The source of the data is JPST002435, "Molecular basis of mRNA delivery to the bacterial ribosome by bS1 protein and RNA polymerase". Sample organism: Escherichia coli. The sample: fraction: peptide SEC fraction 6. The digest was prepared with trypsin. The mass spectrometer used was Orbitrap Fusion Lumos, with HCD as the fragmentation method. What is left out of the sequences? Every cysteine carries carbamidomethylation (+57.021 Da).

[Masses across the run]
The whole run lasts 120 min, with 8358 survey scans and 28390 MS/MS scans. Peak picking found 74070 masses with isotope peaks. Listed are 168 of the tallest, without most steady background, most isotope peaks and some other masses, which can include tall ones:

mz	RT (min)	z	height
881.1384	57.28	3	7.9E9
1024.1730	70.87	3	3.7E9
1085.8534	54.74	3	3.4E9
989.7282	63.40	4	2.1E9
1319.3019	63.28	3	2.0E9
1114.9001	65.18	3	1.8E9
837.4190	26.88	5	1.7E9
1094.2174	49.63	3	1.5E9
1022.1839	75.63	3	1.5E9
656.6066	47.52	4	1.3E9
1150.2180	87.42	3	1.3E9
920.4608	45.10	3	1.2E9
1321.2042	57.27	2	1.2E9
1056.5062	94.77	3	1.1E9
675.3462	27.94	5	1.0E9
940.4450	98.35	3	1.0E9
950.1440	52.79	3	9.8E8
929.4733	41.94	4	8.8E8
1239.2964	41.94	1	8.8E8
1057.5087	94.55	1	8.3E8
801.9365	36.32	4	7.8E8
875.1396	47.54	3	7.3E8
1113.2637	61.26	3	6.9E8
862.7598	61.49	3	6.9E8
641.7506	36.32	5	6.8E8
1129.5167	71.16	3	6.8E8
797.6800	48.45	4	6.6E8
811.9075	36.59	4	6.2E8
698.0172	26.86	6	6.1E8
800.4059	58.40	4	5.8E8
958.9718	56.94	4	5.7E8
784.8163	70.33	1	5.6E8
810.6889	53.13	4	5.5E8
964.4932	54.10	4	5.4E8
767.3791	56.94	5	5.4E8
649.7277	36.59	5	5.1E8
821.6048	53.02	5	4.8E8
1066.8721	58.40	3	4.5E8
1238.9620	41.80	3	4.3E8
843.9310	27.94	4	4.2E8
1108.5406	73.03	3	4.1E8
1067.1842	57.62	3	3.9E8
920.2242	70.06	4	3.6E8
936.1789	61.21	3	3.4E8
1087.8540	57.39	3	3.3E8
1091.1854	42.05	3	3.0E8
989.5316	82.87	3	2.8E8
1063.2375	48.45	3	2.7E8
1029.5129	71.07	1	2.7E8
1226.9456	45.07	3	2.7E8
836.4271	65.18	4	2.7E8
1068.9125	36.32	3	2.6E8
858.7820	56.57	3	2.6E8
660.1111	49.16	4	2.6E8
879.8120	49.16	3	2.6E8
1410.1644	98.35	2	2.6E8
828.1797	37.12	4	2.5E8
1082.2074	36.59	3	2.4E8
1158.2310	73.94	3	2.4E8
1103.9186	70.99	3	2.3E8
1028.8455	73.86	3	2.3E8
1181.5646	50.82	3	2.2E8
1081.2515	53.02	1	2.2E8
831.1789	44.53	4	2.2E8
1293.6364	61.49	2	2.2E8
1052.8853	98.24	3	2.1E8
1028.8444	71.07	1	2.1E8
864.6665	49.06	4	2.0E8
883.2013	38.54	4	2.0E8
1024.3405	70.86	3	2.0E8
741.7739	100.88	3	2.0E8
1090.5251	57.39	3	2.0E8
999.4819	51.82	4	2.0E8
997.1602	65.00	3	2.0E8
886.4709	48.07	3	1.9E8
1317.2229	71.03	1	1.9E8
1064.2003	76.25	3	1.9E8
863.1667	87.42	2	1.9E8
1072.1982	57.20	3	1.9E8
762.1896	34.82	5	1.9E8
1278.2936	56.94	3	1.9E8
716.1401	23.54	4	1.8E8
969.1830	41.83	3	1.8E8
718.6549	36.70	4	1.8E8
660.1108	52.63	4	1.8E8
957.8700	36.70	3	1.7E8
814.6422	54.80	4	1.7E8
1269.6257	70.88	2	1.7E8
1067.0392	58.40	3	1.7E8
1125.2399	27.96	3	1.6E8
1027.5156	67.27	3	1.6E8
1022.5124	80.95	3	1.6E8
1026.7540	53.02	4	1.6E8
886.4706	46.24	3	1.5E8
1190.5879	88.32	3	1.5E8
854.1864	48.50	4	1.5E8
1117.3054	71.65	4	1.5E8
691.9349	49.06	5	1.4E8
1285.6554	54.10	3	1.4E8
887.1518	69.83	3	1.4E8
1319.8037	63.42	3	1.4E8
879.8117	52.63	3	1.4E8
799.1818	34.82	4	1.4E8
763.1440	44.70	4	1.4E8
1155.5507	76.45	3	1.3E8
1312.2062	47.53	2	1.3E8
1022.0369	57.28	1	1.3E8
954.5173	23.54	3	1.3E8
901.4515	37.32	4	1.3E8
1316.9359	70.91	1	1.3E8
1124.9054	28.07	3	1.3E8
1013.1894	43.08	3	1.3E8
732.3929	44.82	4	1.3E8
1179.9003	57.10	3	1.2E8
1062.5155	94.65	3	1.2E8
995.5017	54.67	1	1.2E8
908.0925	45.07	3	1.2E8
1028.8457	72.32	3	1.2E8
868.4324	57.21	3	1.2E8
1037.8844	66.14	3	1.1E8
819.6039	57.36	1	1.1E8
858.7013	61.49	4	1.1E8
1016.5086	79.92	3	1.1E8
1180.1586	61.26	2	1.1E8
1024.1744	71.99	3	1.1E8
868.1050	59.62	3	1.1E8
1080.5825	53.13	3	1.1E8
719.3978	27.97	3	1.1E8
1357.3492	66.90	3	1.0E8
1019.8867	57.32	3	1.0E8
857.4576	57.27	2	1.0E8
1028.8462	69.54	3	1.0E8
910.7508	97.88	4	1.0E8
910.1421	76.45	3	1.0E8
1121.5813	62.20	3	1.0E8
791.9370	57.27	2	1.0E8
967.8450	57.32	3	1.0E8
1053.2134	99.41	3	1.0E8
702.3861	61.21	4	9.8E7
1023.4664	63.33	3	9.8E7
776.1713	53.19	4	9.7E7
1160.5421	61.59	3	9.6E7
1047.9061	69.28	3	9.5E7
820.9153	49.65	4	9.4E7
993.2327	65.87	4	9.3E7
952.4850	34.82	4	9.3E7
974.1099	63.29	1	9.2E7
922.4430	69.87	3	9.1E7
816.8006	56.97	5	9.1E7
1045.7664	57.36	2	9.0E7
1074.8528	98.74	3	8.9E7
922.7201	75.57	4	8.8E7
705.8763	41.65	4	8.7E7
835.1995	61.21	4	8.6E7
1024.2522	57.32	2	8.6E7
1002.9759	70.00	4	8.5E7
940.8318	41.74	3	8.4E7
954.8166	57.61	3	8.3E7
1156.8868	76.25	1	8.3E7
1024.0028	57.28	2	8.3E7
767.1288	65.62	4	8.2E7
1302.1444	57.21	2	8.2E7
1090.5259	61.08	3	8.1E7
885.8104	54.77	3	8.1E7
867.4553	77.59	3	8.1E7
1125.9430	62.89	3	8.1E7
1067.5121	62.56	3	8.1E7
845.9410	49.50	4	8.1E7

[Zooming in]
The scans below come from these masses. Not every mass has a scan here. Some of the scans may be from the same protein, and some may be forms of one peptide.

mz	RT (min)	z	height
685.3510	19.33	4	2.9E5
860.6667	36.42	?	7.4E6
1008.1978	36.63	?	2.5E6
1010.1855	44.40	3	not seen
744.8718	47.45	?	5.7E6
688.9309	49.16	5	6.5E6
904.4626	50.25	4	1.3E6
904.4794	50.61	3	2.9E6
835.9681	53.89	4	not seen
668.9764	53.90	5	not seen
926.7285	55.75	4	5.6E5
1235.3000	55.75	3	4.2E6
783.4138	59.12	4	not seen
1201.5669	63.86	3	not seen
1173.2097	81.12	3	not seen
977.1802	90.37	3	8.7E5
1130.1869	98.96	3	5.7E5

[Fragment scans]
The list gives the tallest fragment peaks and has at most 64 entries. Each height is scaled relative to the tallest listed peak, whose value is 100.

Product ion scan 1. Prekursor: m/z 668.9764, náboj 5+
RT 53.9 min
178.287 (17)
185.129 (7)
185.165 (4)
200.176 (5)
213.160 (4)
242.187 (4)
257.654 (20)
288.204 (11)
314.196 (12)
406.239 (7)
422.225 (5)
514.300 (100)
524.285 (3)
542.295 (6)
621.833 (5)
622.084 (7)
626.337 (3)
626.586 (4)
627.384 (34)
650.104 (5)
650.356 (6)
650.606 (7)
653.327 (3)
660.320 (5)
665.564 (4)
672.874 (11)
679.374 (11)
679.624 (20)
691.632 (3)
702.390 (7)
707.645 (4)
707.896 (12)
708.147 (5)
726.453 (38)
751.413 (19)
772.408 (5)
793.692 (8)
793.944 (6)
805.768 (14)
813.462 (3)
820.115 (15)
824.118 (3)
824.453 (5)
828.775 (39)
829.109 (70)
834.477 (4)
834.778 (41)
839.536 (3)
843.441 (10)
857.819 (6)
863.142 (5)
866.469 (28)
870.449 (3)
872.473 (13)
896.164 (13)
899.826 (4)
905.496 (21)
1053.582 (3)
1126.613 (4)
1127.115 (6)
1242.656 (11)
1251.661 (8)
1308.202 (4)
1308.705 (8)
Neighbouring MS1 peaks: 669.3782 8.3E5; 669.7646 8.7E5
Peptide: AVKDQIDAIYHQTGVRPLVFYSIVLPEIR - 90%
Protein: Phosphoenolpyruvate synthase regulatory protein (ppsR, P0A8A6)
Peak labels:
mz,ion
185.129,internal AI
185.165,internal LV-CO
213.160,internal LV
257.654,y4^2+
288.204,y2
314.196,y5^2+
514.300,y4
524.285,b5-H2O
542.295,b5
627.384,y5
665.564,precursor-NH3^5+
702.390,b19^3+
726.453,y6
751.413,b20^3+
805.768,b21^3+
834.778,b22^3+
839.536,y7
857.819,y22^3+
872.473,b23^3+
896.164,y23^3+
905.496,b24^3+
1126.613,b20^2+
1127.115,b20^2+ isotope
1242.656,b22-H2O^2+
1251.661,b22^2+
1308.202,b23^2+
1308.705,b23^2+ isotope

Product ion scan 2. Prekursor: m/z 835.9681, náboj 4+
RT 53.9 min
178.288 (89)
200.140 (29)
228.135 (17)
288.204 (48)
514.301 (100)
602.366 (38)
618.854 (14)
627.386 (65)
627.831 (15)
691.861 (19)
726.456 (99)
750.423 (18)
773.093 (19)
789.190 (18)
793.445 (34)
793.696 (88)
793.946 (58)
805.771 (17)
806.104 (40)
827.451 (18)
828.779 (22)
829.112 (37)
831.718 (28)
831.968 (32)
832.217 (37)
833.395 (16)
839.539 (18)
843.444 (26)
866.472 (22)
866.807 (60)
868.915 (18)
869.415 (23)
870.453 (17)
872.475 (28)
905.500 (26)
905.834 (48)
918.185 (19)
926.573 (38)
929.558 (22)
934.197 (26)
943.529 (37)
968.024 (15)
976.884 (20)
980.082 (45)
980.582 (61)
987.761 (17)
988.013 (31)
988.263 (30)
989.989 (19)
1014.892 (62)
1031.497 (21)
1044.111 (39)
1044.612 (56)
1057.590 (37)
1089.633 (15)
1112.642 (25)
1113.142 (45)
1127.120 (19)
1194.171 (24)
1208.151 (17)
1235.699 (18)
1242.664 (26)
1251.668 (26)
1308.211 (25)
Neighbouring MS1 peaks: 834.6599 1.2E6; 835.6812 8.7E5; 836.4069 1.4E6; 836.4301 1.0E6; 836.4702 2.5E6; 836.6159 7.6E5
The same neutral mass as scan 1, in a different charge state and at about the same time. The peaks in common include scan 1's b23^2+, b23^3+, b24^3+, y2, y4, y5, y6 and y7.
Peptide: AVKDQIDAIYHQTGVRPLVFYSIVLPEIR - 99%
Protein: Phosphoenolpyruvate synthase regulatory protein (ppsR, P0A8A6)
Peak labels:
mz,ion
288.204,y2
514.301,y4
618.854,y10^2+
627.386,y5
627.831,b11^2+
691.861,b12^2+
726.456,y6
793.445,y27^4+
793.696,y27^4+ isotope
793.946,y27^4+ 2nd isotope
805.771,b21^3+
806.104,b21^3+ isotope
831.718,precursor-NH3^4+
831.968,precursor-NH3^4+ isotope
832.217,precursor-NH3^4+ 2nd isotope
839.539,y7
872.475,b23^3+
905.500,b24^3+
905.834,b24^3+ isotope
926.573,y8
929.558,y16^2+
980.082,y17^2+
980.582,y17^2+ isotope
1014.892,y26^3+
1044.111,y18^2+
1044.612,y18^2+ isotope
1057.590,y27^3+
1089.633,y9
1112.642,y19^2+
1113.142,y19^2+ isotope
1194.171,y20^2+
1208.151,b21^2+
1242.664,b22-H2O^2+
1251.668,b22^2+
1308.211,b23^2+

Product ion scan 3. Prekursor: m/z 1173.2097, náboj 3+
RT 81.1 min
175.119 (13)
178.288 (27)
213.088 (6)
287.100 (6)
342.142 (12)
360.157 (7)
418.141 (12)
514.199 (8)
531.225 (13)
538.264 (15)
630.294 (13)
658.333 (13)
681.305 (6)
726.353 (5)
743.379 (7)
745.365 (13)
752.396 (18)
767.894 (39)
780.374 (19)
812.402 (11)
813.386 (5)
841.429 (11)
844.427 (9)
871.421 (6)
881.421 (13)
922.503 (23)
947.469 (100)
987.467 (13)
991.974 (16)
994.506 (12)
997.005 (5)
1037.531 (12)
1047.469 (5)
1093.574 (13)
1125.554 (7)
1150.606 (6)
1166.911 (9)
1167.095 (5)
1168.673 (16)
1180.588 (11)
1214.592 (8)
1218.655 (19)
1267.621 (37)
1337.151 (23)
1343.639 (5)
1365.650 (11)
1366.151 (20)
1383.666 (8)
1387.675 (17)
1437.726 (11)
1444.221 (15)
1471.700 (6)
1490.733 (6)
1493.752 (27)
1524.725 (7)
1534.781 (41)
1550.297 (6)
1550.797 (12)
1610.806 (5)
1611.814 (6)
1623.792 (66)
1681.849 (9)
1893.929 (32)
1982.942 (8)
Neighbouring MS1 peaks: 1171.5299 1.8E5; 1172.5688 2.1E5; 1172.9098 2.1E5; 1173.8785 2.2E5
Peptide: TDDSVMIDAVELESEAAAQAQENINQSPWAER - 90%
Protein: tRNA1(Val) (adenine(37)-N6)-methyltransferase (yfiC, P31825)
Peak labels:
mz,ion
175.119,y1
658.333,y5
745.365,y6
871.421,y15^2+
987.467,y8
1047.469,b10
1214.592,y10
1343.639,y11
1471.700,y12
1524.725,y13-H2O

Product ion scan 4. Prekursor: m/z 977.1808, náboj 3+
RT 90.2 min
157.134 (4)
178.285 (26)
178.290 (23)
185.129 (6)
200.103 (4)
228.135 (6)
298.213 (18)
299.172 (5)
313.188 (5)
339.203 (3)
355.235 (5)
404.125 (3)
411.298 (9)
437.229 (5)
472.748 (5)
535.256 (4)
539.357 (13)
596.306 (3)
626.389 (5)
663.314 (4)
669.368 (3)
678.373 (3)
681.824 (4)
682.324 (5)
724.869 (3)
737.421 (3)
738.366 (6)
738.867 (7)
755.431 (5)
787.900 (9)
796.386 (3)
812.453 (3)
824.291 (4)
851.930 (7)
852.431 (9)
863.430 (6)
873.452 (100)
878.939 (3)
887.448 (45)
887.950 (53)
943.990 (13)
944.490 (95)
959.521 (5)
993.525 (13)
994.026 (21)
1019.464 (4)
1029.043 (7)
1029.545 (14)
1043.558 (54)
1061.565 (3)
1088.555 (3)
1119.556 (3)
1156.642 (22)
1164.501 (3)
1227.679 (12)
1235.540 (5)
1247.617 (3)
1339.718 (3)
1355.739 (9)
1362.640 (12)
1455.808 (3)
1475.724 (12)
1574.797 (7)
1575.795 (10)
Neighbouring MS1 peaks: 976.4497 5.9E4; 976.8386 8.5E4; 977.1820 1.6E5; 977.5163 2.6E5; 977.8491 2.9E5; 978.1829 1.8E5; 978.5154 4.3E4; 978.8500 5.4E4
Peptide: AIILQSEGFCQDIVQALVAPLQQEMK - 99%
Protein: Phosphoenolpyruvate synthase regulatory protein (ppsR, P0A8A6)
Peak labels:
mz,ion
157.134,a2
185.129,b2
200.103,internal QA
228.135,internal VQ
298.213,b3
299.172,internal VQA
313.188,internal QAL
339.203,internal PLQ
355.235,internal ILQ
404.125,internal CQD
411.298,b4
437.229,y7^2+
472.748,y8^2+
535.256,y4
539.357,b5
596.306,internal PLQQE
626.389,b6
663.314,y5
669.368,y12-H2O^2+
678.373,y12^2+
737.421,b7-H2O
755.431,b7
812.453,b8
873.452,y7
944.490,y8
959.521,b9
1043.558,y9
1119.556,b10
1156.642,y10
1227.679,y11
1247.617,b11
1355.739,y12
1362.640,b12
1475.724,b13
1574.797,b14
1575.795,b14 isotope

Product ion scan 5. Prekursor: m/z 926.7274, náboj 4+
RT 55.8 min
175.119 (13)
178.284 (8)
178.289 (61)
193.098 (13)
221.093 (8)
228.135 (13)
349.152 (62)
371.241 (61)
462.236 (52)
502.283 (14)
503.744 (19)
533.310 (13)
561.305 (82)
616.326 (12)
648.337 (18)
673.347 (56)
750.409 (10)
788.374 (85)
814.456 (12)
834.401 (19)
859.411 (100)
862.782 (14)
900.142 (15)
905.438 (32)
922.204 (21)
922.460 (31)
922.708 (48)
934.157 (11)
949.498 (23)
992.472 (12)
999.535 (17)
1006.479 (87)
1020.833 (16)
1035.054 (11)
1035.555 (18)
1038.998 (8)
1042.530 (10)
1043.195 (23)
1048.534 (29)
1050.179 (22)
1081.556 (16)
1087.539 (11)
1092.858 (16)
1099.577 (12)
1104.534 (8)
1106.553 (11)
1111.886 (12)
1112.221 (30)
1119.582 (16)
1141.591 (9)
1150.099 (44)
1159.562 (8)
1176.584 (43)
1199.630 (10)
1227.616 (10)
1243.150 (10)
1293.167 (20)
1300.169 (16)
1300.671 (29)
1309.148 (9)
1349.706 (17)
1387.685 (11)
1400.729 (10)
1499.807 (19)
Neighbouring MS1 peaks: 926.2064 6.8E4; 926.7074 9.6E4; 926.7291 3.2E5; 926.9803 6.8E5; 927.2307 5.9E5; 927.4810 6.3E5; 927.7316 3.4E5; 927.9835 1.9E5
Peptide: GYQLVSDAASLNSVTEANQQKPLLGLFADGNMPVR - 99%
Protein: Alkaline phosphatase (phoA, P00634)
Peak labels:
mz,ion
175.119,y1
193.098,a2
221.093,b2
228.135,internal LN
349.152,b3
371.241,y3
462.236,b4
502.283,y4
503.744,y9^2+
533.310,a5
561.305,b5
616.326,y5
648.337,b6
673.347,y6
750.409,y14^2+
788.374,y7
814.456,y15^2+
834.401,b8
859.411,y8
905.438,b9
992.472,b10
999.535,y18^2+
1006.479,y9
1035.054,y19^2+
1035.555,y19^2+ isotope
1048.534,y30^3+
1081.556,y31^3+
1087.539,b11-H2O
1099.577,y20^2+
1141.591,y21-NH3^2+
1150.099,y21^2+
1159.562,y11-NH3
1176.584,y11
1199.630,y22^2+
1243.150,y23^2+
1293.167,b25^2+
1300.169,y24^2+
1300.671,y24^2+ isotope
1349.706,b26^2+
1387.685,b14-H2O
1499.807,y14

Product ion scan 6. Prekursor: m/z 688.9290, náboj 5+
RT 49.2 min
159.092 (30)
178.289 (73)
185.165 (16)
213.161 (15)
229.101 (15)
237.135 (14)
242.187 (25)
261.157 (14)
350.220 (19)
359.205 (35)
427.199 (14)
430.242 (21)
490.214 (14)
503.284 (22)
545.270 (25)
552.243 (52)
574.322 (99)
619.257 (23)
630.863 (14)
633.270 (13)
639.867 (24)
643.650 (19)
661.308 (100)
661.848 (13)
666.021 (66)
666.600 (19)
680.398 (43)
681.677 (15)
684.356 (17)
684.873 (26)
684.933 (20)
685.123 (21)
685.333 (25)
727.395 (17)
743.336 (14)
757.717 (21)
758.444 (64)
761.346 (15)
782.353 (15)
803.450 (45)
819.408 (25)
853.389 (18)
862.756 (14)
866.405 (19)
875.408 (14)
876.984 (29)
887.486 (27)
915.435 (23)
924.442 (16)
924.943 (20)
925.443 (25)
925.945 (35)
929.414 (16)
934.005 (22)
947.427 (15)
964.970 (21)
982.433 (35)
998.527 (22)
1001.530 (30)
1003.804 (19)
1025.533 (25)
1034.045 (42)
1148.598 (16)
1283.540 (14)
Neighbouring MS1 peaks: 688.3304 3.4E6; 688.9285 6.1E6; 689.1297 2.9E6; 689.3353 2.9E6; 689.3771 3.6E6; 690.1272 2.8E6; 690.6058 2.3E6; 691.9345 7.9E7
Peptide: no confident match

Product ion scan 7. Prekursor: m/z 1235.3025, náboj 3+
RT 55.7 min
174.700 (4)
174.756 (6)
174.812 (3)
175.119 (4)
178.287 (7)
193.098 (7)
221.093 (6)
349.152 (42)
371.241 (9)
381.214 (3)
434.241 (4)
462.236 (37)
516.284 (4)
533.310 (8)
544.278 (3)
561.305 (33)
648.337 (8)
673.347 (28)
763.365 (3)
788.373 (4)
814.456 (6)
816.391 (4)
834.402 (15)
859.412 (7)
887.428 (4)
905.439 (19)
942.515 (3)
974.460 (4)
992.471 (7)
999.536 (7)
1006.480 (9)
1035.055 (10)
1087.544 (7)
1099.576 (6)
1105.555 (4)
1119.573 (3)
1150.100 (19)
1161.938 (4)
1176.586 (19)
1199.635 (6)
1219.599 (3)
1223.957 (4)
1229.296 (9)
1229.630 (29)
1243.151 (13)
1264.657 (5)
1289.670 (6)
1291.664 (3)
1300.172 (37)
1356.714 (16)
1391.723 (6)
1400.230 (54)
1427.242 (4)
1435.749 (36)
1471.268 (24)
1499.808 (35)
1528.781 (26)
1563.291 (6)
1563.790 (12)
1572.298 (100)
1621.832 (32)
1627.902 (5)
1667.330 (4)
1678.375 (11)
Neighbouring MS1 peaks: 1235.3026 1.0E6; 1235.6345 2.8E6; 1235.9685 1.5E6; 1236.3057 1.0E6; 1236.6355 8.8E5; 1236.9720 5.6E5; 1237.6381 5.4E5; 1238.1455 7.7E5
The same neutral mass as scan 5, in a different charge state and at about the same time. The peaks in common include that scan's y15^2+, y18^2+, y19^2+, y20^2+, y21^2+, y22^2+, y23^2+ and y24^2+.
Peptide: GYQLVSDAASLNSVTEANQQKPLLGLFADGNMPVR - 99%
Protein: Alkaline phosphatase (phoA, P00634)
Peak labels:
mz,ion
175.119,y1
193.098,a2
221.093,b2
349.152,b3
371.241,y3
434.241,a4
462.236,b4
533.310,a5
544.278,b5-NH3
561.305,b5
648.337,b6
673.347,y6
763.365,b7
788.373,y7
814.456,y15^2+
816.391,b8-H2O
834.402,b8
859.412,y8
887.428,b9-H2O
905.439,b9
942.515,y17^2+
974.460,b10-H2O
992.471,b10
999.536,y18^2+
1006.480,y9
1035.055,y19^2+
1087.544,b11-H2O
1099.576,y20^2+
1105.555,b11
1119.573,y10
1150.100,y21^2+
1161.938,y33^3+
1176.586,y11
1199.635,y22^2+
1219.599,b12
1229.296,precursor-H2O^3+
1229.630,precursor-NH3^3+
1243.151,y23^2+
1264.657,b24^2+
1289.670,y12
1291.664,y24-NH3^2+
1300.172,y24^2+
1356.714,y25^2+
1391.723,y26-NH3^2+
1400.230,y26^2+
1427.242,y27-NH3^2+
1435.749,y27^2+
1471.268,y28^2+
1499.808,y14
1528.781,y29^2+
1563.291,y30-H2O^2+
1563.790,y30-NH3^2+
1572.298,y30^2+
1621.832,y31^2+
1627.902,y15
1667.330,b32^2+
1678.375,y32^2+

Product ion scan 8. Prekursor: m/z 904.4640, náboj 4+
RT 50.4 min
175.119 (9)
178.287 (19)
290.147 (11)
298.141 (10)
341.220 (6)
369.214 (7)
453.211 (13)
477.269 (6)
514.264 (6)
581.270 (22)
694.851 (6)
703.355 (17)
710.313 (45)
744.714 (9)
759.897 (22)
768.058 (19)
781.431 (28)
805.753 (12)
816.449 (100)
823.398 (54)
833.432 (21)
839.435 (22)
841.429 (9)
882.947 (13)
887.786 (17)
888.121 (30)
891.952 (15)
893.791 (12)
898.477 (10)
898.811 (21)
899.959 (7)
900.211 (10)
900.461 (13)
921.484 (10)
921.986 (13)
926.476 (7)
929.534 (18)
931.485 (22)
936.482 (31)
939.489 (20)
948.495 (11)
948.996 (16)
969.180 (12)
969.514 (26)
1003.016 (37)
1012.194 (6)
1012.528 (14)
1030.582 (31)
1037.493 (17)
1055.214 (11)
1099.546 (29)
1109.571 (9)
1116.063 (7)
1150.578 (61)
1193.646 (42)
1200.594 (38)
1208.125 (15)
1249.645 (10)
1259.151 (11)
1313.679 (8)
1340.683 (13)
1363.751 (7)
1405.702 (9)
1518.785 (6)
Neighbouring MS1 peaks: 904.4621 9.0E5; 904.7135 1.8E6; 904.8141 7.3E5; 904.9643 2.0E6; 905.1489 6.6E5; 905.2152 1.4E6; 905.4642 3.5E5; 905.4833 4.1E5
Peptide: GEATAHLIEDIPTGIYTIPEISSVGKTEQLLTAM(+15.99) - 55%
Protein: Soluble pyridine nucleotide transhydrogenase (sthA, Q8X727), if the peptide is right
Peak labels:
mz,ion
703.355,b14^2+
759.897,b15^2+
841.429,b16^2+
882.947,b17-H2O^2+
891.952,b17^2+
898.477,b26^3+
898.811,b26^3+ isotope
900.211,precursor-NH3^4+
900.461,precursor-NH3^4+ isotope
939.489,b18-H2O^2+
948.495,b18^2+
948.996,b18^2+ isotope
1037.493,b10
1150.578,b11
1405.702,b14
1518.785,b15

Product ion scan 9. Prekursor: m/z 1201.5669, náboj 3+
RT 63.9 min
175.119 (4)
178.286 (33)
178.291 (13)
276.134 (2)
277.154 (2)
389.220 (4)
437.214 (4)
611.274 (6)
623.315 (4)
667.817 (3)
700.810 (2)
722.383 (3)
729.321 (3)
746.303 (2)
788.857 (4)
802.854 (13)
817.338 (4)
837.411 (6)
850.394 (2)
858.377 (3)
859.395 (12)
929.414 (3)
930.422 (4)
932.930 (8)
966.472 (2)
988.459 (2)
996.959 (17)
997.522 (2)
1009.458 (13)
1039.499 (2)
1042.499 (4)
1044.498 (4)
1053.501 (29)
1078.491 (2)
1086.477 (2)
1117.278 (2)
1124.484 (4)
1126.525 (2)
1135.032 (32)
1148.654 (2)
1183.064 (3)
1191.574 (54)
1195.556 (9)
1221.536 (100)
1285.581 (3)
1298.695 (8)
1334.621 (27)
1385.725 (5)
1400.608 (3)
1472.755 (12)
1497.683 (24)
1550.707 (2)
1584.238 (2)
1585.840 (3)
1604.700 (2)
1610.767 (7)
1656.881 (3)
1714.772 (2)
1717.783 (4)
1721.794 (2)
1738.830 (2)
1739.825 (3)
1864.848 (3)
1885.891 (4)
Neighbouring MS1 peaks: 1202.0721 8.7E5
Peptide: KMHSATSDALQDDGFLFQLYLPDGDDVSVFDR - 99%
Protein: UPF0149 protein YgfB (ygfB, P0A8C6)
Peak labels:
mz,ion
175.119,y1
276.134,internal FQ
277.154,internal LY
389.220,internal LFQ
437.214,y3
611.274,y11^2+
623.315,y5
667.817,y12^2+
700.810,b13^2+
722.383,y6
729.321,b14^2+
802.854,b15^2+
837.411,y7
850.394,b16-H2O^2+
858.377,b8
859.395,b16^2+
929.414,b9
932.930,b17^2+
996.959,b18^2+
1009.458,y9
1042.499,b10
1044.498,b19-H2O^2+
1053.501,b19^2+
1124.484,y10
1126.525,b20-NH3^2+
1135.032,b20^2+
1183.064,b21-NH3^2+
1191.574,b21^2+
1195.556,precursor-H2O^3+
1221.536,y11
1285.581,b12
1334.621,y12
1400.608,b13
1497.683,y13
1604.700,b15
1610.767,y14
1714.772,b31^2+
1717.783,b16
1721.794,y15-NH3
1738.830,y15
1739.825,y15 isotope
1864.848,b17
1885.891,y16

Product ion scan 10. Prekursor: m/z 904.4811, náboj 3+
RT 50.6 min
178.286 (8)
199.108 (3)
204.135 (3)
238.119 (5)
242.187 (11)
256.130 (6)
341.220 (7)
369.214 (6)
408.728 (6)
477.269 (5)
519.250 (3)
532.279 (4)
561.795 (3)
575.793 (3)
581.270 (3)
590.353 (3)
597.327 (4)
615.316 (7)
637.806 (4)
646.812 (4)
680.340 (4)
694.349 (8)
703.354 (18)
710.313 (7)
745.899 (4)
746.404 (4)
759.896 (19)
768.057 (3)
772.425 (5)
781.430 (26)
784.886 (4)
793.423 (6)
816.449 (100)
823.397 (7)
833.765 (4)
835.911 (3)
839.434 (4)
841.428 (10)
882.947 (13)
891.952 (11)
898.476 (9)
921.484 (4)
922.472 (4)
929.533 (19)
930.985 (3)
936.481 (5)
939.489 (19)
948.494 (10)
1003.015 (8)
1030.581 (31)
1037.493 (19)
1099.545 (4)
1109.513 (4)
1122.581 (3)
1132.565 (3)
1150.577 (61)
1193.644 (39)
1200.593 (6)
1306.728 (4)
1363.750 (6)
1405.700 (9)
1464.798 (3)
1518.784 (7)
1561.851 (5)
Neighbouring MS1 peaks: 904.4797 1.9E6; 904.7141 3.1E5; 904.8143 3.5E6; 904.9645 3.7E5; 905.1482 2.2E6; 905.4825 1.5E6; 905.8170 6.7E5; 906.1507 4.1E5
Peptide: GEATAHLIEDIPTGIYTIPEISSVGK - 99%
Protein: Soluble pyridine nucleotide transhydrogenase (sthA, Q8X727)
Peak labels:
mz,ion
199.108,internal PT
204.135,y2
238.119,internal PTG-H2O
256.130,internal PTG
369.214,internal IPTG
408.728,y8^2+
477.269,y5
519.250,b10^2+
532.279,internal PTGIY
575.793,b11^2+
590.353,y6
597.327,y11^2+
615.316,b12-H2O^2+
680.340,b7
694.349,b14-H2O^2+
703.354,b14^2+
759.896,b15^2+
772.425,y15-H2O^2+
781.430,y15^2+
793.423,b8
816.449,y8
841.428,b16^2+
882.947,b17-H2O^2+
891.952,b17^2+
898.476,precursor-H2O^3+
922.472,b9
929.533,y9
939.489,b18-H2O^2+
948.494,b18^2+
1030.581,y10
1037.493,b10
1122.581,a11
1132.565,b11-H2O
1150.577,b11
1193.644,y11
1306.728,y12
1363.750,y13
1405.700,b14
1464.798,y14
1518.784,b15
1561.851,y15

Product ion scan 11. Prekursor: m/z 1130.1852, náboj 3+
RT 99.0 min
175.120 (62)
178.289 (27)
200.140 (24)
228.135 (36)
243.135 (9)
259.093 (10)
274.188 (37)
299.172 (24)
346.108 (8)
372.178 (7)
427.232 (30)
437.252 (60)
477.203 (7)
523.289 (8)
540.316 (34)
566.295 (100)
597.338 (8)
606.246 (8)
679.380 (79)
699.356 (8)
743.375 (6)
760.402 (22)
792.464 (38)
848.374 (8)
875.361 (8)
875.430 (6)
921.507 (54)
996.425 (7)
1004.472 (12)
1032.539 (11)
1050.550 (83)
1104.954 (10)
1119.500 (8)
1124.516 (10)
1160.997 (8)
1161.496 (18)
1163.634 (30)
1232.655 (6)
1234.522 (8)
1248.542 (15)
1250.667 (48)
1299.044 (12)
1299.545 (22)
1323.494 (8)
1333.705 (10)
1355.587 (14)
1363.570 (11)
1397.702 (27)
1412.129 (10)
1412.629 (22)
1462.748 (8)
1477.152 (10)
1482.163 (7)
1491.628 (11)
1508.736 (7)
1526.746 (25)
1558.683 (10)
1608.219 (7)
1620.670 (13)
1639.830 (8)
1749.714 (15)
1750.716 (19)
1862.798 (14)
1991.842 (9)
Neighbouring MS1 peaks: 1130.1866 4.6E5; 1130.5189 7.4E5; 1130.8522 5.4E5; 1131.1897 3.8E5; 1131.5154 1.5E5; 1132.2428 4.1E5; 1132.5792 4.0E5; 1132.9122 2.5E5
Peptide: NIAQLGYDEDEDQEELEM(+15.99)SLEEIIEYVR - 99%
Protein: UPF0149 protein YgfB (ygfB, P0A8C6)
Peak labels:
mz,ion
175.120,y1
200.140,a2
228.135,b2
243.135,internal EL
259.093,internal EE
274.188,y2
299.172,b3
372.178,internal EEL
427.232,b4
437.252,y3
477.203,internal LEM(+15.99)S
523.289,b5-NH3
540.316,b5
566.295,y4
597.338,b6
679.380,y5
699.356,y11^2+
743.375,b7-NH3
760.402,b7
792.464,y6
875.430,b8
921.507,y7
1004.472,b9
1032.539,y8-H2O
1050.550,y8
1119.500,b10
1124.516,precursor-NH3^3+
1163.634,y9
1232.655,y10-H2O
1248.542,b11
1250.667,y10
1333.705,y11-CH4SO
1363.570,b12
1397.702,y11
1462.748,y12-CH4SO
1491.628,b13
1508.736,y12-H2O
1526.746,y12
1620.670,b14
1639.830,y13
1749.714,b15
1750.716,b15 isotope
1862.798,b16
1991.842,b17

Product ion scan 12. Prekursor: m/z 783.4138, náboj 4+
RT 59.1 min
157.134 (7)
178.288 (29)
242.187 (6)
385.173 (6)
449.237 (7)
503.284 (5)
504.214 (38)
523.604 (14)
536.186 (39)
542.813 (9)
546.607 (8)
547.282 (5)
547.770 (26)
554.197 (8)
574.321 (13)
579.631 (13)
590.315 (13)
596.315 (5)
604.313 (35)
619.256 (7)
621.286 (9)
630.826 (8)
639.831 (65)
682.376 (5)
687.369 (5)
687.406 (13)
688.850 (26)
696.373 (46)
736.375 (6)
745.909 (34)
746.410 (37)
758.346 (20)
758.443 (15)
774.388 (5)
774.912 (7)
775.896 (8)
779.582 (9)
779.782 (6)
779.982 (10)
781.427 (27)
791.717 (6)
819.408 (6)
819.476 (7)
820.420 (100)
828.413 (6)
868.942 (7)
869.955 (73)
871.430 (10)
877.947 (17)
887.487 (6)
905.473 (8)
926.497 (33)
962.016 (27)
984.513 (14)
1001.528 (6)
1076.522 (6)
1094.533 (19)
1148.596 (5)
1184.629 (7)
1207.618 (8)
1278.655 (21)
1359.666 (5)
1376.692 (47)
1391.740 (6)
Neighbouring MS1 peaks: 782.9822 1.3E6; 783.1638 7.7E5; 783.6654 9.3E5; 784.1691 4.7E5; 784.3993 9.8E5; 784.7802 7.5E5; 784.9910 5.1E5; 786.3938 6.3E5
Peptide: SPAMQHLLSEIALVAPSEATVLIHGDSGTGK via the M+1 peak - 90%
Protein: Transcriptional regulatory protein ZraR (zraR, P14375)
Peak labels:
mz,ion
385.173,internal APSE
449.237,y5
523.604,y16^3+
547.282,y17^3+
547.770,b10^2+
604.313,b11^2+
621.286,y7
630.826,b12-H2O^2+
639.831,b12^2+
687.369,b13-H2O^2+
696.373,b13^2+
736.375,y15^2+
745.909,b14^2+
746.410,b14^2+ isotope
758.346,y8
775.896,y16-H2O^2+
781.427,b15^2+
820.420,y17^2+
869.955,y18^2+
871.430,y9
926.497,y19^2+
962.016,y20^2+
984.513,y10
1076.522,b10-H2O
1094.533,b10
1184.629,y12
1207.618,b11
1278.655,b12
1391.740,b13

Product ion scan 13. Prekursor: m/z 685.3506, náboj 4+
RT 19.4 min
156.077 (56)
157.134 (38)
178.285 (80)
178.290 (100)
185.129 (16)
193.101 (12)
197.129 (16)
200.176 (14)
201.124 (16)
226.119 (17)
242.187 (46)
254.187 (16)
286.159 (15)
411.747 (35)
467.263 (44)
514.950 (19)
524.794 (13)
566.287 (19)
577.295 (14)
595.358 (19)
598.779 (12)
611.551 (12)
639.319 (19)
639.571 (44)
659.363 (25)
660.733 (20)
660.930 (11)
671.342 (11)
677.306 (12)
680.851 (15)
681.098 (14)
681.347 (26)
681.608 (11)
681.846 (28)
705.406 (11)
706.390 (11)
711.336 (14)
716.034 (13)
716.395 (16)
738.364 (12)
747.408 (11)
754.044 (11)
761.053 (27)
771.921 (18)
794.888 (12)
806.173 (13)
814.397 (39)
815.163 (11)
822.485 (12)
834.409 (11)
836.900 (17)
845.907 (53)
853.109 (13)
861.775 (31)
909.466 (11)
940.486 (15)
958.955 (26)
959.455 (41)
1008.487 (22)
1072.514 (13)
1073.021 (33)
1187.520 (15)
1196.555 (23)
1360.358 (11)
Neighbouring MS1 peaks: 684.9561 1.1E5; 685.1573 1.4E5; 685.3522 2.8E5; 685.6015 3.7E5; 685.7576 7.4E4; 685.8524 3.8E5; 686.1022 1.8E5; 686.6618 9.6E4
Peptide: ALLCHDTFTHPQPTAPEVQKPTLH - 90%
Protein: UPF0149 protein YgfB (ygfB, P0A8C6)
Peak labels:
mz,ion
156.077,y1
157.134,a2
185.129,b2
226.119,internal PQ
411.747,y7^2+
467.263,y4
514.950,y14^3+
524.794,y9^2+
577.295,b5-H2O
595.358,y5
598.779,b10^2+
639.319,y22^4+
639.571,y22^4+ isotope
659.363,y12^2+
680.851,precursor-H2O^4+
681.098,precursor-NH3^4+
681.347,precursor-NH3^4+ isotope
705.406,y6-H2O
706.390,y6-NH3
711.336,b12^2+
761.053,y20^3+
771.921,y14^2+
814.397,y21^3+
822.485,y7
836.900,b15-H2O^2+
845.907,b15^2+
861.775,b23^3+
958.955,b17^2+
959.455,b17^2+ isotope
1008.487,b18^2+
1072.514,b19^2+
1073.021,b19^2+ isotope
1196.555,b10

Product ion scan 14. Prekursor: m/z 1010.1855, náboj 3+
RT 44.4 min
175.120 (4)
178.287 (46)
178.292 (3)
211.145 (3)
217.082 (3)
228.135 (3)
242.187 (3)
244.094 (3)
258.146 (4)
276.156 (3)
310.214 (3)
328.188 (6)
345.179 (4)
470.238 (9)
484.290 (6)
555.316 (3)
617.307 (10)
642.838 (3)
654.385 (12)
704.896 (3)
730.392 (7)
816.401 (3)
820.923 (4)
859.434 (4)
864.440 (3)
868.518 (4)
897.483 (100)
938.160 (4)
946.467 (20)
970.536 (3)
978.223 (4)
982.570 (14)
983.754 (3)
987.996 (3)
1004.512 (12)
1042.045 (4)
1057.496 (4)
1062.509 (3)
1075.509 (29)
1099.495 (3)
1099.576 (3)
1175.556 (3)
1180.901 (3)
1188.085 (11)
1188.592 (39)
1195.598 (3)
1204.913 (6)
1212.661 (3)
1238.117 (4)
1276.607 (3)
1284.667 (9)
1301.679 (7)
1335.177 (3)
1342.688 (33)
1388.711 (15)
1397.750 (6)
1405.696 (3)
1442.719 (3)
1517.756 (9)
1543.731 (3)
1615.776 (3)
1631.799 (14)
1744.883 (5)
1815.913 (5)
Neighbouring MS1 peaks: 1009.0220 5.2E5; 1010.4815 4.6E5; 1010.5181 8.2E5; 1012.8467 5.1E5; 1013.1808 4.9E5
Peptide: SEKPLVTLNCAALNESLLESELFGHEK - 99%
Protein: Transcriptional regulatory protein ZraR (zraR, P14375)
Peak labels:
mz,ion
211.145,internal PL
217.082,b2
228.135,internal LN
244.094,internal NE
258.146,y2-H2O
276.156,y2
310.214,internal PLV
345.179,b3
470.238,y4
555.316,b5
617.307,y5
642.838,b12^2+
654.385,b6
730.392,y6
816.401,y14^2+
820.923,b15^2+
859.434,y7
864.440,b16^2+
868.518,b8
938.160,y25^3+
946.467,y8
982.570,b9
1004.512,precursor-NH3^3+
1042.045,b19^2+
1057.496,y9-H2O
1075.509,y9
1188.085,y21^2+
1188.592,y10
1284.667,b12
1301.679,y11
1342.688,y24^2+
1388.711,y12
1397.750,b13
1517.756,y13
1631.799,y14
1744.883,y15
1815.913,y16

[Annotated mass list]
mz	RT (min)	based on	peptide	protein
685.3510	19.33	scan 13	ALLCHDTFTHPQPTAPEVQKPTLH	ygfB
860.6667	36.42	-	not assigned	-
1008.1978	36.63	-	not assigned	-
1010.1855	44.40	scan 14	SEKPLVTLNCAALNESLLESELFGHEK	zraR
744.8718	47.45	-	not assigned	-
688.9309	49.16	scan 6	not assigned	-
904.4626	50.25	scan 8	GEATAHLIEDIPTGIYTIPEISSVGKTEQLLTAM(+15.99) (uncertain)	sthA, if the peptide is right
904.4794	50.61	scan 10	GEATAHLIEDIPTGIYTIPEISSVGK	sthA
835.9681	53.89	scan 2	AVKDQIDAIYHQTGVRPLVFYSIVLPEIR	ppsR
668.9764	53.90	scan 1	AVKDQIDAIYHQTGVRPLVFYSIVLPEIR	ppsR
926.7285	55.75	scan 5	GYQLVSDAASLNSVTEANQQKPLLGLFADGNMPVR	phoA
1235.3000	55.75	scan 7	GYQLVSDAASLNSVTEANQQKPLLGLFADGNMPVR	phoA
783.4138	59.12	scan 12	SPAMQHLLSEIALVAPSEATVLIHGDSGTGK via the M+1 peak	zraR
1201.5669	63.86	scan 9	KMHSATSDALQDDGFLFQLYLPDGDDVSVFDR	ygfB
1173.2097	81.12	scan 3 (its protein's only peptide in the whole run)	TDDSVMIDAVELESEAAAQAQENINQSPWAER	yfiC (rests on one peptide)
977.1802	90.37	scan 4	AIILQSEGFCQDIVQALVAPLQQEMK	ppsR
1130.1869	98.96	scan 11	NIAQLGYDEDEDQEELEM(+15.99)SLEEIIEYVR	ygfB

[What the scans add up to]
- Scans 1, 2 and 4: 2 peptides of Phosphoenolpyruvate synthase regulatory protein (ppsR, P0A8A6). These scans cover residues 51-105 of its 277 residues.
- Scans 9, 11 and 13: 3 peptides of UPF0149 protein YgfB (ygfB, P0A8C6). These scans cover residues 70-101, 139-166 and 169-192 of its 192 residues.
- Scans 12 and 14: 2 peptides of Transcriptional regulatory protein ZraR (zraR, P14375). These scans cover residues 145-175 and 189-215 of its 441 residues.